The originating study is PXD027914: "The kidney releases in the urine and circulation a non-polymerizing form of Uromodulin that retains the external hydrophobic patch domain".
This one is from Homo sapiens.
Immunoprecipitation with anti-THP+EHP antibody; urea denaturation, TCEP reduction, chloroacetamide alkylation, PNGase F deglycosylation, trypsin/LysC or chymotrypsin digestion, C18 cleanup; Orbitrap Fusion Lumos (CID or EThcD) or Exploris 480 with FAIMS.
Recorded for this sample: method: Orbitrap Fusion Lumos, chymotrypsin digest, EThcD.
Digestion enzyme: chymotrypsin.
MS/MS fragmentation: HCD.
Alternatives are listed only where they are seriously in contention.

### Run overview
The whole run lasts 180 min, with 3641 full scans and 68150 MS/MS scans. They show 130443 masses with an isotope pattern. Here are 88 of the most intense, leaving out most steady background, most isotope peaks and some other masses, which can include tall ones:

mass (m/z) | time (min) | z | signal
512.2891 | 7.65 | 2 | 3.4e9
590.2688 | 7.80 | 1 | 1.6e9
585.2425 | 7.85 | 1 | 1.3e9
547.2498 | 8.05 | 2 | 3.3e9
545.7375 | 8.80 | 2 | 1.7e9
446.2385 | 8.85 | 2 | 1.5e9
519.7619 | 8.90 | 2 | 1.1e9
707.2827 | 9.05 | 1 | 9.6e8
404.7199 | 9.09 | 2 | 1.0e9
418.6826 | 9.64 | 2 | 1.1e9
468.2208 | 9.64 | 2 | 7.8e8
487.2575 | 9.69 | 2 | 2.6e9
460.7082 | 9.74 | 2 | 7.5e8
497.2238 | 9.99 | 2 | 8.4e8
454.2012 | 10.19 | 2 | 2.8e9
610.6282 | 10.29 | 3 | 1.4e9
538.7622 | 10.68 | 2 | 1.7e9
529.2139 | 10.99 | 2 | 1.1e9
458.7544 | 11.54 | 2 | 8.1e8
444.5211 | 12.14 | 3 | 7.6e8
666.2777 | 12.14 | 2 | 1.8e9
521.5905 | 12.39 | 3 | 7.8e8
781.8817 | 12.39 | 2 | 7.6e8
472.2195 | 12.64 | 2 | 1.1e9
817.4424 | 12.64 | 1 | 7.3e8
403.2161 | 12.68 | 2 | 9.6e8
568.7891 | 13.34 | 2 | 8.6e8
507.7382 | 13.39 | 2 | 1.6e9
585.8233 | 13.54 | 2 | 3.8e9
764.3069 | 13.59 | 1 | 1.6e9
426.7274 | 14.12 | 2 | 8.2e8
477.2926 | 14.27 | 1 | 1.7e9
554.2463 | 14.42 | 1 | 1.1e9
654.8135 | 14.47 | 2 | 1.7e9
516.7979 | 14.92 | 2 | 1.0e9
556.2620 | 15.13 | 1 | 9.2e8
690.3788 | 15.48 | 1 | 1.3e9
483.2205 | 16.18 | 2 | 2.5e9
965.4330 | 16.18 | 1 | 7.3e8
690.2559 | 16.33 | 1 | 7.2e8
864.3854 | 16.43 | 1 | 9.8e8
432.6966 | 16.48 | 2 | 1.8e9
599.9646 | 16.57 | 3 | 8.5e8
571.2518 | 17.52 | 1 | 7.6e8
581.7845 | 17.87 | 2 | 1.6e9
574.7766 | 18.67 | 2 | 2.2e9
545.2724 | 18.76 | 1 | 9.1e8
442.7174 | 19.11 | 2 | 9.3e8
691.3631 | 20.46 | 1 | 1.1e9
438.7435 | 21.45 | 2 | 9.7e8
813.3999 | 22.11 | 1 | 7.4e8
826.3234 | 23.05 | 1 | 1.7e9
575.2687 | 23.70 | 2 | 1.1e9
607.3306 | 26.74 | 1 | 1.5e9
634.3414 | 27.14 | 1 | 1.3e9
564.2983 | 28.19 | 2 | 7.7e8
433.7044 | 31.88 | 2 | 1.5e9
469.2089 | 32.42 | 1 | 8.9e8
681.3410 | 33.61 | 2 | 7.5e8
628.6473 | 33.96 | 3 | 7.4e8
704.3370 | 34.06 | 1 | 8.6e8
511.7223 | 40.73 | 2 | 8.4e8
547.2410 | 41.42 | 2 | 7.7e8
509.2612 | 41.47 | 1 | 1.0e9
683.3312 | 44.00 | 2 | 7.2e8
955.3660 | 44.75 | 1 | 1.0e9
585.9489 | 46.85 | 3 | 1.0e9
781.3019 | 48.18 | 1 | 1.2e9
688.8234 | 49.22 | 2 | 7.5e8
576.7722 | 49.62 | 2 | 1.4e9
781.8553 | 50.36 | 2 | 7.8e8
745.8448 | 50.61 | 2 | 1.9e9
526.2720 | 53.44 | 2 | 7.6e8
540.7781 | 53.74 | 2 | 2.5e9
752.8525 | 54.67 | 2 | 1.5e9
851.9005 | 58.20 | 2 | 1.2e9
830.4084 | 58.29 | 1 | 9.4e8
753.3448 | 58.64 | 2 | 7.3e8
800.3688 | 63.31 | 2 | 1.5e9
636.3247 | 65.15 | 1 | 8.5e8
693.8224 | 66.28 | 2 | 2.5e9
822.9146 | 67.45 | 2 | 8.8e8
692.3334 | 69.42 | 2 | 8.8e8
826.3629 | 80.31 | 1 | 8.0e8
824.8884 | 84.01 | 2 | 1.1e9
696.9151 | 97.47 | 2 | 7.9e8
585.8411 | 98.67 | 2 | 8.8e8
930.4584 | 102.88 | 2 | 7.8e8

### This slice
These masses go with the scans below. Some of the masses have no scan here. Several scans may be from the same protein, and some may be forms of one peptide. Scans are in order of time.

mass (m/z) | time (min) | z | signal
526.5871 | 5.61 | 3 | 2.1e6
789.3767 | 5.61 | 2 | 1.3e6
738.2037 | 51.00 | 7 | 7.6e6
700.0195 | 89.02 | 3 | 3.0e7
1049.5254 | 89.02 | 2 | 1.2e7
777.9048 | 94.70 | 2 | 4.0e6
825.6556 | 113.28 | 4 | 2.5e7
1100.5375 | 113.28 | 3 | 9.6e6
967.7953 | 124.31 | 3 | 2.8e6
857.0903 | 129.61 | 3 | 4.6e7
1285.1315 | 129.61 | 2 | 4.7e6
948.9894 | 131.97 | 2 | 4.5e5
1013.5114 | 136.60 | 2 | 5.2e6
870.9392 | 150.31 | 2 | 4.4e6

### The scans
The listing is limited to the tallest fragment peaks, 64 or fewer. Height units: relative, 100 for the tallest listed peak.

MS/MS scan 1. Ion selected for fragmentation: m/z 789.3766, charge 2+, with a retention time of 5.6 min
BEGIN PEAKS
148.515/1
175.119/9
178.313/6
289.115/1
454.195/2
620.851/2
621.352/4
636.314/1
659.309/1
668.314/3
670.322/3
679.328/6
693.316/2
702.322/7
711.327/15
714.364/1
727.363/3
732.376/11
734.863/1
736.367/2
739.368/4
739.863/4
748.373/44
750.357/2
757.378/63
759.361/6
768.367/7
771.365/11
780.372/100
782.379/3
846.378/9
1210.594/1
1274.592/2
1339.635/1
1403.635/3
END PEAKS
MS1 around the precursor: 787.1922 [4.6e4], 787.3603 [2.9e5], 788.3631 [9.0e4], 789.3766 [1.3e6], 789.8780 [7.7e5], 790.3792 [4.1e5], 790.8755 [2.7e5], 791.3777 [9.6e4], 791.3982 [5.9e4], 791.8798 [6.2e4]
Assignments:
175.119,y1
732.376,y6
668.314,y11++
846.378,b7
1274.592,b11
1403.635,b12
702.322,b12++
714.364,y6-H2O
636.314,y11-CH4SO++
659.309,y11-H2O++
782.379,b7-CH4SO
1210.594,b11-CH4SO
1339.635,b12-CH4SO
693.316,b12-H2O++
757.378,p-CH4SO++
780.372,p-H2O++
Rank 1: IERANM(ox)DGSQRER (confidence 0.85)

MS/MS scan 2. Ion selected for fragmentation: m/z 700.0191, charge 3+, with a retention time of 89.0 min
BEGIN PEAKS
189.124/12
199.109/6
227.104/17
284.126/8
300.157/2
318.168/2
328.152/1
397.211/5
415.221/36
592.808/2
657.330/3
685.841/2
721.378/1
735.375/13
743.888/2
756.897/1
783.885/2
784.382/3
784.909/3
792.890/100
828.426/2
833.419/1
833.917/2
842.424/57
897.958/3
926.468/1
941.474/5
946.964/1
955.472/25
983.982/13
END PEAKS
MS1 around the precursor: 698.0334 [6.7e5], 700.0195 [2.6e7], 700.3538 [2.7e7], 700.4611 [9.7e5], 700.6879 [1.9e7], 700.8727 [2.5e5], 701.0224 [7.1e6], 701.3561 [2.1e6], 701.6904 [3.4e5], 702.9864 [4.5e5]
Assignments:
189.124,y2
318.168,y3
415.221,y4
592.808,b10++
657.330,b11++
685.841,b12++
735.375,b13++
792.890,b14++
842.424,b15++
955.472,b17++
983.982,b18++
300.157,y3-H2O
397.211,y4-H2O
783.885,b14-H2O++
784.382,b14-NH3++
833.419,b15-H2O++
833.917,b15-NH3++
946.964,b17-NH3++
199.109,int(PE-CO)
227.104,int(PE)
284.126,int(PEG)
Rank 1: DGSQRERLIEEGVDVPEGL (confidence 0.99)

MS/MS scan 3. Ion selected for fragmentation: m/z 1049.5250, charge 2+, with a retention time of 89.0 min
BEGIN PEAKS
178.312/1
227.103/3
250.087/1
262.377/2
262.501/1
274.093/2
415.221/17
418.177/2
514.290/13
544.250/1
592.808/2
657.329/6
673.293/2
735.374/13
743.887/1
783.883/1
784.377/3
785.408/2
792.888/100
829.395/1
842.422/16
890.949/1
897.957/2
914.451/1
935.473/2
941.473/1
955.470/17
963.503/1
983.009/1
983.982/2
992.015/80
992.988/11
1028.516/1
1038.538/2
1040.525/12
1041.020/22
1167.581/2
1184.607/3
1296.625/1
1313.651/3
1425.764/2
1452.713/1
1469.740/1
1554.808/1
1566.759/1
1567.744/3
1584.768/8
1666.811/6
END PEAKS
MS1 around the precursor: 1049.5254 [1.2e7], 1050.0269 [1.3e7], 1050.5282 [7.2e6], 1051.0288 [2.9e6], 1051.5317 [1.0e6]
The same neutral mass as scan 2, in a different charge state and at about the same time. Shared peaks include that scan's b10++, b11++, b13++, b14++, b15++, b17++, b18++ and y4.
Assignments:
415.221,y4
514.290,y5
785.408,y8
914.451,y9
1425.764,y13
1554.808,y14
963.503,y17++
992.015,y18++
544.250,b5
673.293,b6
829.395,b7
1184.607,b10
592.808,b10++
1313.651,b11
657.329,b11++
1469.740,b13
735.374,b13++
1584.768,b14
792.888,b14++
842.422,b15++
890.949,b16++
955.470,b17++
983.982,b18++
983.009,y18-H2O++
1038.538,b9-NH3
1167.581,b10-NH3
1296.625,b11-NH3
1452.713,b13-NH3
1566.759,b14-H2O
1567.744,b14-NH3
783.883,b14-H2O++
784.377,b14-NH3++
1666.811,b15-NH3
1040.525,p-H2O++
1041.020,p-NH3++
227.103,int(PE)
Rank 1: DGSQRERLIEEGVDVPEGL (confidence 0.99)

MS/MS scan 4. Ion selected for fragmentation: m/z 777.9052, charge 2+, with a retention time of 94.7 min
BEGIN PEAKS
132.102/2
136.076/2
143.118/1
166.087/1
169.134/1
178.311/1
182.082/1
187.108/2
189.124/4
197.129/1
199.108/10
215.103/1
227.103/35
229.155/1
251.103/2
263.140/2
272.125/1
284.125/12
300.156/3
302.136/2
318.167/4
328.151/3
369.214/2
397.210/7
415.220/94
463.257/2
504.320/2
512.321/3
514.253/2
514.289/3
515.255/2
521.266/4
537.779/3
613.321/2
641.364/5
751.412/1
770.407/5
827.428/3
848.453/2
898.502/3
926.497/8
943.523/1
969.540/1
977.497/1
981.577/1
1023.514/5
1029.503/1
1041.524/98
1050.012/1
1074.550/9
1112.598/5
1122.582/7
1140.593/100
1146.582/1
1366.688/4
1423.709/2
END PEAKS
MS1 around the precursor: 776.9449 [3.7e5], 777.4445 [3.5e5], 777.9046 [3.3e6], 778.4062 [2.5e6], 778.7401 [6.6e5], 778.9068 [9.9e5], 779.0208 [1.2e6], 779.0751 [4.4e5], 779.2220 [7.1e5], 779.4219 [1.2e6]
Compared with scan 3, the neutral mass is about 543.24 Da lighter. Recurring here: scan 3's y4 and y5. Moved by the same mass, divided by the ion's charge: that scan's b10 to 641.364 (b5 here), b11 to 770.407 (b6 here), b13 to 926.497 (b8 here), b14 to 1041.524 (b9 here), b14++ to 521.266 (b9++ here).
Assignments:
132.102,y1
189.124,y2
318.167,y3
415.220,y4
514.289,y5
512.321,b4
641.364,b5
770.407,b6
827.428,b7
926.497,b8
1041.524,b9
521.266,b9++
1140.593,b10
1366.688,b12
1423.709,b13
300.156,y3-H2O
397.210,y4-H2O
1023.514,b9-H2O
1122.582,b10-H2O
898.502,a8
1112.598,a10
169.134,int(VP-CO)
187.108,int(VD-CO)
197.129,int(VP)
199.108,int(PE-CO)
215.103,int(VD)
227.103,int(PE)
272.125,int(GVD)
284.125,int(PEG)
Rank 1: ERLIEEGVDVPEGL (confidence 0.99)

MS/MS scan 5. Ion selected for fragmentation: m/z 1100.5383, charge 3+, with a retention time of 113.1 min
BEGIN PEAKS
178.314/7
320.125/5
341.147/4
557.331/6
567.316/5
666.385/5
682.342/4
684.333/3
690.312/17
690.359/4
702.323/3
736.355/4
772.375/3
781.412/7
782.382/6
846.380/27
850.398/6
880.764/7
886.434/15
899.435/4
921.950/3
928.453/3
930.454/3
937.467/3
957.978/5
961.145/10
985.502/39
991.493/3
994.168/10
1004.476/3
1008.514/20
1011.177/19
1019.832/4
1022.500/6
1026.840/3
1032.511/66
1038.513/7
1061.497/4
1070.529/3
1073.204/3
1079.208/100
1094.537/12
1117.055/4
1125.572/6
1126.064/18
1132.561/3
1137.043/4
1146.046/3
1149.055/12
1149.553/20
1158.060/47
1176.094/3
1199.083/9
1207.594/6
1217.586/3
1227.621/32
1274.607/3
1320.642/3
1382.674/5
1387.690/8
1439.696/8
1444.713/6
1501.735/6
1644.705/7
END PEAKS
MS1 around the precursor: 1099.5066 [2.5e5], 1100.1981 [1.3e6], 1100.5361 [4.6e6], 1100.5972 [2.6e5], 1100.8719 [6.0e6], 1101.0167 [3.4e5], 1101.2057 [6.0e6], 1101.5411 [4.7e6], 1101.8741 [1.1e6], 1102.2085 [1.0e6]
Assignments:
320.125,y2
886.434,y8
985.502,y9
1227.621,y22++
1019.832,y27+++
846.380,b7
702.323,b12++
957.978,b16++
1022.500,b17++
1158.060,b20++
1207.594,b21++
1320.642,b23++
782.382,b7-CH4SO
1149.055,b20-H2O++
1149.553,b20-NH3++
1079.208,p-CH4SO+++
1094.537,p-H2O+++
567.316,int(PEGLAV)
Rank 1: IERANM(ox)DGSQRERLIEEGVDVPEGLAVDW (confidence 0.90)

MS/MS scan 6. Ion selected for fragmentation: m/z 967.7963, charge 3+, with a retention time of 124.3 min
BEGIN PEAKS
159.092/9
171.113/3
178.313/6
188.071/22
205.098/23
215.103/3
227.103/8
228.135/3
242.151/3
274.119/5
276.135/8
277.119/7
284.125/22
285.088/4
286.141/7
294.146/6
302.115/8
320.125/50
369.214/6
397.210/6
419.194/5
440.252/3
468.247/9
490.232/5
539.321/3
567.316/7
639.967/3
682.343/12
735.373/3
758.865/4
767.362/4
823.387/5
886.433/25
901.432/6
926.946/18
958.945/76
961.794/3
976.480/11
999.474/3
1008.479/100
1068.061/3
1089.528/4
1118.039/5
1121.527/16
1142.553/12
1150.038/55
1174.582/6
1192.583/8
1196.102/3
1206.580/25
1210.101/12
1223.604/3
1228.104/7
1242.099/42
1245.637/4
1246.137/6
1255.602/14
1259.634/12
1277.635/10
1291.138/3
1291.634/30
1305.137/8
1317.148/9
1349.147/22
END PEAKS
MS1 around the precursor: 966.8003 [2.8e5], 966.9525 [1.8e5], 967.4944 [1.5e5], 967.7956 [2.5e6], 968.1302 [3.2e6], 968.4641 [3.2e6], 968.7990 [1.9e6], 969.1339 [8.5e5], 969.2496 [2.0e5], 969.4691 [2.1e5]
Against scan 5, this peptide measures about 398.23 Da lighter. The peaks in common include that scan's y2 and y8. Moved by the same mass, divided by the ion's charge: that scan's b16++ to 758.865 (b13++ here), b17++ to 823.387 (b14++ here), b20++ to 958.945 (b17++ here), b21++ to 1008.479 (b18++ here), b23++ to 1121.527 (b20++ here).
Assignments:
205.098,y1
320.125,y2
419.194,y3
490.232,y4
886.433,y8
758.865,b13++
823.387,b14++
901.432,b16++
958.945,b17++
1008.479,b18++
1121.527,b20++
1150.038,b21++
1206.580,b22++
1242.099,b23++
1291.634,b24++
1349.147,b25++
302.115,y2-H2O
999.474,b18-H2O++
961.794,p-H2O+++
171.113,int(GL)
215.103,int(VD)
227.103,int(PE)
242.151,int(GLA)
284.125,int(PEG)
286.141,int(EGV)
397.210,int(PEGL)
468.247,int(PEGLA)
567.316,int(PEGLAV)
159.092,imm. W
Rank 1: ANM(ox)DGSQRERLIEEGVDVPEGLAVDW (confidence 0.90)

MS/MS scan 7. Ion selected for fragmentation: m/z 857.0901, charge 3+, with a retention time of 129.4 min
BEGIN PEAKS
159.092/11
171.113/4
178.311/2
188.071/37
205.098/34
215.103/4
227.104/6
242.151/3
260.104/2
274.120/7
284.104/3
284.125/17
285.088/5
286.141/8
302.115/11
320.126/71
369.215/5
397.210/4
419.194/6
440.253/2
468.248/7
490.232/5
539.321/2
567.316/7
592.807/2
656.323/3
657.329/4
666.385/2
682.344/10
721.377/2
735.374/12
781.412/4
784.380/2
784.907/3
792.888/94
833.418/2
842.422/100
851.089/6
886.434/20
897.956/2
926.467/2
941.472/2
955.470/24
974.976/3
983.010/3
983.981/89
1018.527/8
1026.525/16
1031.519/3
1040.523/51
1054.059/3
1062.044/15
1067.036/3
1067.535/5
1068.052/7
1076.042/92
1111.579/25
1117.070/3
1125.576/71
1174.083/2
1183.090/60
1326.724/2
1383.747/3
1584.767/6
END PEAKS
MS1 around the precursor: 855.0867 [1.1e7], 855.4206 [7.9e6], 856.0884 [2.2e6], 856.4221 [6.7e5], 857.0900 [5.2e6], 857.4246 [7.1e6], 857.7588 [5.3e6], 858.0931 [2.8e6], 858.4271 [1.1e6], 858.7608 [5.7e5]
Compared with scan 2, the neutral mass is about 471.21 Da heavier. Shared peaks include that scan's b10++, b11++, b13++, b14++, b15++, b17++ and b18++. Moved by the same mass: that scan's y4 to 886.434 (y8 here).
Assignments:
205.098,y1
320.126,y2
419.194,y3
490.232,y4
886.434,y8
592.807,b10++
657.329,b11++
735.374,b13++
1584.767,b14
792.888,b14++
842.422,b15++
955.470,b17++
983.981,b18++
1040.523,b19++
1076.042,b20++
1125.576,b21++
1183.090,b22++
302.115,y2-H2O
784.380,b14-NH3++
833.418,b15-H2O++
974.976,b18-H2O++
1031.519,b19-H2O++
1067.036,b20-H2O++
1067.535,b20-NH3++
1117.070,b21-NH3++
1174.083,b22-H2O++
851.089,p-H2O+++
171.113,int(GL)
215.103,int(VD)
227.104,int(PE)
242.151,int(GLA)
284.125,int(PEG)
286.141,int(EGV)
397.210,int(PEGL)
468.248,int(PEGLA)
567.316,int(PEGLAV)
159.092,imm. W
Rank 1: DGSQRERLIEEGVDVPEGLAVDW (confidence 0.99)

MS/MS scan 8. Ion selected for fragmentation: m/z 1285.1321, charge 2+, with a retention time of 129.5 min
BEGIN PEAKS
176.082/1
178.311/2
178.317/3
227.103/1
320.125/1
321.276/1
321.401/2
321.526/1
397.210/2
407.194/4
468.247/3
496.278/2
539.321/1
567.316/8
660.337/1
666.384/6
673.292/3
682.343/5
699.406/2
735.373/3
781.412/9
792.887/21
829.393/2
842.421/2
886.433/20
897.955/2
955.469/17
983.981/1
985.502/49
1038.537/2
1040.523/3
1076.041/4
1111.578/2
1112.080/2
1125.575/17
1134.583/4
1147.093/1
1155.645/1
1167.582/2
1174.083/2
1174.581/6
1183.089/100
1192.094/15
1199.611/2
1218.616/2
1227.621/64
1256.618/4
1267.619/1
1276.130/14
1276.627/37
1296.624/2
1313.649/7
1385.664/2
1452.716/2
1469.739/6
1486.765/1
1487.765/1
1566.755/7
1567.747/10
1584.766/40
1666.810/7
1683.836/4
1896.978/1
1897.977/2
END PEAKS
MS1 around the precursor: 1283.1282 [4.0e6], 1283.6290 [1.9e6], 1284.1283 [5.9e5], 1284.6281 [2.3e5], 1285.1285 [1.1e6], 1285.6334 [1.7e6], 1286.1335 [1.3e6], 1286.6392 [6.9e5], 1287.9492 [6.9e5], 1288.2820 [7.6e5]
The same neutral mass as scan 7, at another charge and at about the same time. Shared peaks include that scan's b17++, b18++, b19++, b20++, b21++, b22++, y2 and y8.
Assignments:
320.125,y2
660.337,y6
886.433,y8
985.502,y9
1256.618,y12
1385.664,y13
1896.978,y17
1227.621,y22++
673.292,b6
829.393,b7
1313.649,b11
1469.739,b13
735.373,b13++
1584.766,b14
792.887,b14++
1683.836,b15
842.421,b15++
955.469,b17++
983.981,b18++
1040.523,b19++
1076.041,b20++
1125.575,b21++
1183.089,b22++
1218.616,y22-H2O++
1038.537,b9-NH3
1167.582,b10-NH3
1296.624,b11-NH3
1452.716,b13-NH3
1566.755,b14-H2O
1567.747,b14-NH3
1666.810,b15-NH3
1174.083,b22-H2O++
1174.581,b22-NH3++
1276.130,p-H2O++
1276.627,p-NH3++
227.103,int(PE)
397.210,int(PEGL)
468.247,int(PEGLA)
567.316,int(PEGLAV)
1897.977,y17 M+1
Rank 1: DGSQRERLIEEGVDVPEGLAVDW (confidence 0.99)

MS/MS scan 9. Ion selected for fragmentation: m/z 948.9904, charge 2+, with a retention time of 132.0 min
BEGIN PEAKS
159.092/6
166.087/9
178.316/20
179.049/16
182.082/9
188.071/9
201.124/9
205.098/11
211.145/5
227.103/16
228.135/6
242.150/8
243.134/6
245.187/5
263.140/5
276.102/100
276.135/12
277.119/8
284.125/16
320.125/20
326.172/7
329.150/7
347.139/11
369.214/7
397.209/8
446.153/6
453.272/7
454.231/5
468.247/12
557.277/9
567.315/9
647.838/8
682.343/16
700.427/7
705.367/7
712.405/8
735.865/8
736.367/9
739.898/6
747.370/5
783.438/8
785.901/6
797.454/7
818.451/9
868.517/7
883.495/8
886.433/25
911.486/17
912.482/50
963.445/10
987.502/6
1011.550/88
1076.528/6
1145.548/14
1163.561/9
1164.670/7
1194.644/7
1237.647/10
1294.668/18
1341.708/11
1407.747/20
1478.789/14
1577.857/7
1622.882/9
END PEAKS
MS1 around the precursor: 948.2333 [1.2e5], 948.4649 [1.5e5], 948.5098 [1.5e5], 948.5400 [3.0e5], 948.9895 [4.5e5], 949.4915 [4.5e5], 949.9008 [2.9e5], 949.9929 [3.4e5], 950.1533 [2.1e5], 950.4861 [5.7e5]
Compared with scan 7, this peptide measures about 672.28 Da lighter. The peaks in common include scan 7's y1, y2 and y8. Shifted by that mass, divided by the ion's charge: scan 7's b14 to 912.482 (b8 here), b18++ to 647.838 (b12++ here), b20++ to 739.898 (b14++ here).
Assignments:
205.098,y1
320.125,y2
886.433,y8
797.454,b7
912.482,b8
1011.550,b9
1237.647,b11
1294.668,b12
647.838,b12++
1407.747,b13
1478.789,b14
739.898,b14++
1577.857,b15
242.150,int(GLA)
284.125,int(PEG)
326.172,int(VPE)
397.209,int(PEGL)
468.247,int(PEGLA)
567.315,int(PEGLAV)
159.092,imm. W
Rank 1: RLIEEGVDVPEGLAVDW (confidence 0.99)

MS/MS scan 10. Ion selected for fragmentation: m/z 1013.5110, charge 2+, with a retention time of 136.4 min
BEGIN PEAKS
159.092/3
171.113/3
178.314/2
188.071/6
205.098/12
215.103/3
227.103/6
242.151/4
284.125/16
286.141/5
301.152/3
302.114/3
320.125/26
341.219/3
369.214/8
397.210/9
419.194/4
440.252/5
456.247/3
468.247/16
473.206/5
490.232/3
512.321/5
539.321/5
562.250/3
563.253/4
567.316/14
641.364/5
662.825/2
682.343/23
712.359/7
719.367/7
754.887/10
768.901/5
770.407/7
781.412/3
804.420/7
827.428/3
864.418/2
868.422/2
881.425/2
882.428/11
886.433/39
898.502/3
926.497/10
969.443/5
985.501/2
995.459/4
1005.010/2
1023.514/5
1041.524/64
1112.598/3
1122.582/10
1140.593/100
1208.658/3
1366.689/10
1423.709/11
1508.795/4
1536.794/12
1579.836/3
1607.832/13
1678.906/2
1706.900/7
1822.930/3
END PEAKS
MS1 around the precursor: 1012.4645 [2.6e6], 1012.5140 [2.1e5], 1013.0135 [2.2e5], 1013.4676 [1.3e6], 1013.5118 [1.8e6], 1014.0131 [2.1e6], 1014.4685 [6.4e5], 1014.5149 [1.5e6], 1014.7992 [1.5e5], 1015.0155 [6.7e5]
Relative to scan 9, this peptide measures about 129.04 Da heavier. Shared peaks include scan 9's y1, y2 and y8. Shifted by that mass: that scan's b7 to 926.497 (b8 here), b8 to 1041.524 (b9 here), b9 to 1140.593 (b10 here), b11 to 1366.689 (b12 here), b12 to 1423.709 (b13 here).
Assignments:
205.098,y1
320.125,y2
419.194,y3
490.232,y4
886.433,y8
985.501,y9
512.321,b4
641.364,b5
770.407,b6
827.428,b7
926.497,b8
1041.524,b9
1140.593,b10
1366.689,b12
1423.709,b13
712.359,b13++
1536.794,b14
768.901,b14++
1607.832,b15
804.420,b15++
1706.900,b16
302.114,y2-H2O
868.422,y8-H2O
1023.514,b9-H2O
1122.582,b10-H2O
898.502,a8
1112.598,a10
1508.795,a14
1579.836,a15
1678.906,a16
171.113,int(GL)
215.103,int(VD)
227.103,int(PE)
242.151,int(GLA)
284.125,int(PEG)
286.141,int(EGV)
341.219,int(GLAV)
397.210,int(PEGL)
468.247,int(PEGLA)
567.316,int(PEGLAV)
159.092,imm. W
Rank 1: ERLIEEGVDVPEGLAVDW (confidence 0.99)

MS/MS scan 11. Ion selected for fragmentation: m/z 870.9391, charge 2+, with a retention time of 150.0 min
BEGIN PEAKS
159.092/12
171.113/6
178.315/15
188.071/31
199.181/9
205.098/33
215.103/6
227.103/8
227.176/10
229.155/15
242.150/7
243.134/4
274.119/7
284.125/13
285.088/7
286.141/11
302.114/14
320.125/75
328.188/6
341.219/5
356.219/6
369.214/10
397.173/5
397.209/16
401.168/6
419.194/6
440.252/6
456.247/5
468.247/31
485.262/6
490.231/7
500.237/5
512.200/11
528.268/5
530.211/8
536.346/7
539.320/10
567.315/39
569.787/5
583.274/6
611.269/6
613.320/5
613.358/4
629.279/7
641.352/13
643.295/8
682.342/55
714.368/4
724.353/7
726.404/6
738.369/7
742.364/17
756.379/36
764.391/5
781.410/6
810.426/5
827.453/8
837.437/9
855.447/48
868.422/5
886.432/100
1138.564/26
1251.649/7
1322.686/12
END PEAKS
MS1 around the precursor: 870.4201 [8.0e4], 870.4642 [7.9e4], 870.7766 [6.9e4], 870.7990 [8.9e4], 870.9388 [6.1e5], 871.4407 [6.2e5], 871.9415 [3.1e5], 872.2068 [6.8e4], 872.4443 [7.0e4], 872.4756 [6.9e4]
Compared with scan 9, this peptide measures about 156.10 Da lighter. Recurring here: scan 9's y1, y2 and y8. Shifted by that mass: that scan's b7 to 641.352 (b6 here), b8 to 756.379 (b7 here), b9 to 855.447 (b8 here), b12 to 1138.564 (b11 here), b13 to 1251.649 (b12 here).
Assignments:
205.098,y1
320.125,y2
419.194,y3
490.231,y4
886.432,y8
227.176,b2
356.219,b3
485.262,b4
641.352,b6
756.379,b7
855.447,b8
1138.564,b11
1251.649,b12
1322.686,b13
302.114,y2-H2O
868.422,y8-H2O
738.369,b7-H2O
837.437,b8-H2O
199.181,a2
613.358,a6
827.453,a8
171.113,int(GL)
215.103,int(VD)
227.103,int(PE)
242.150,int(GLA)
243.134,int(IE)
284.125,int(PEG)
286.141,int(EGV)
341.219,int(GLAV)
397.209,int(PEGL)
401.168,int(EGVD)
468.247,int(PEGLA)
567.315,int(PEGLAV)
159.092,imm. W
Rank 1: LIEEGVDVPEGLAVDW (confidence 0.99)

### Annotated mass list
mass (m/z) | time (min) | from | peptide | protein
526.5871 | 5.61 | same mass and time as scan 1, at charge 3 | IERANM(ox)DGSQRER | EGF
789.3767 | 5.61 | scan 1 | IERANM(ox)DGSQRER | EGF
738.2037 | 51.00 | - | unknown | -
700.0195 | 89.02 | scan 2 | DGSQRERLIEEGVDVPEGL | EGF
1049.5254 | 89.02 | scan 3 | DGSQRERLIEEGVDVPEGL | EGF
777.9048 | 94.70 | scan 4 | ERLIEEGVDVPEGL | EGF
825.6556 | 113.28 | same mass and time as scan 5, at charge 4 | IERANM(ox)DGSQRERLIEEGVDVPEGLAVDW | EGF
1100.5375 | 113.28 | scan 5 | IERANM(ox)DGSQRERLIEEGVDVPEGLAVDW | EGF
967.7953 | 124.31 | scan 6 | ANM(ox)DGSQRERLIEEGVDVPEGLAVDW | EGF
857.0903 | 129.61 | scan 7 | DGSQRERLIEEGVDVPEGLAVDW | EGF
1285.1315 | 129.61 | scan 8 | DGSQRERLIEEGVDVPEGLAVDW | EGF
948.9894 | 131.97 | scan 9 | RLIEEGVDVPEGLAVDW | EGF
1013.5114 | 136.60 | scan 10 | ERLIEEGVDVPEGLAVDW | EGF
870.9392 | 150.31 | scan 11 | LIEEGVDVPEGLAVDW | EGF

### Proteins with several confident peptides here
- Scans 1, 2, 3, 4, 5, 6, 7, 8, 9, 10 and 11: 9 peptides of Pro-epidermal growth factor (EGF, P01133). These scans cover residues 536-564 of its 1207 residues.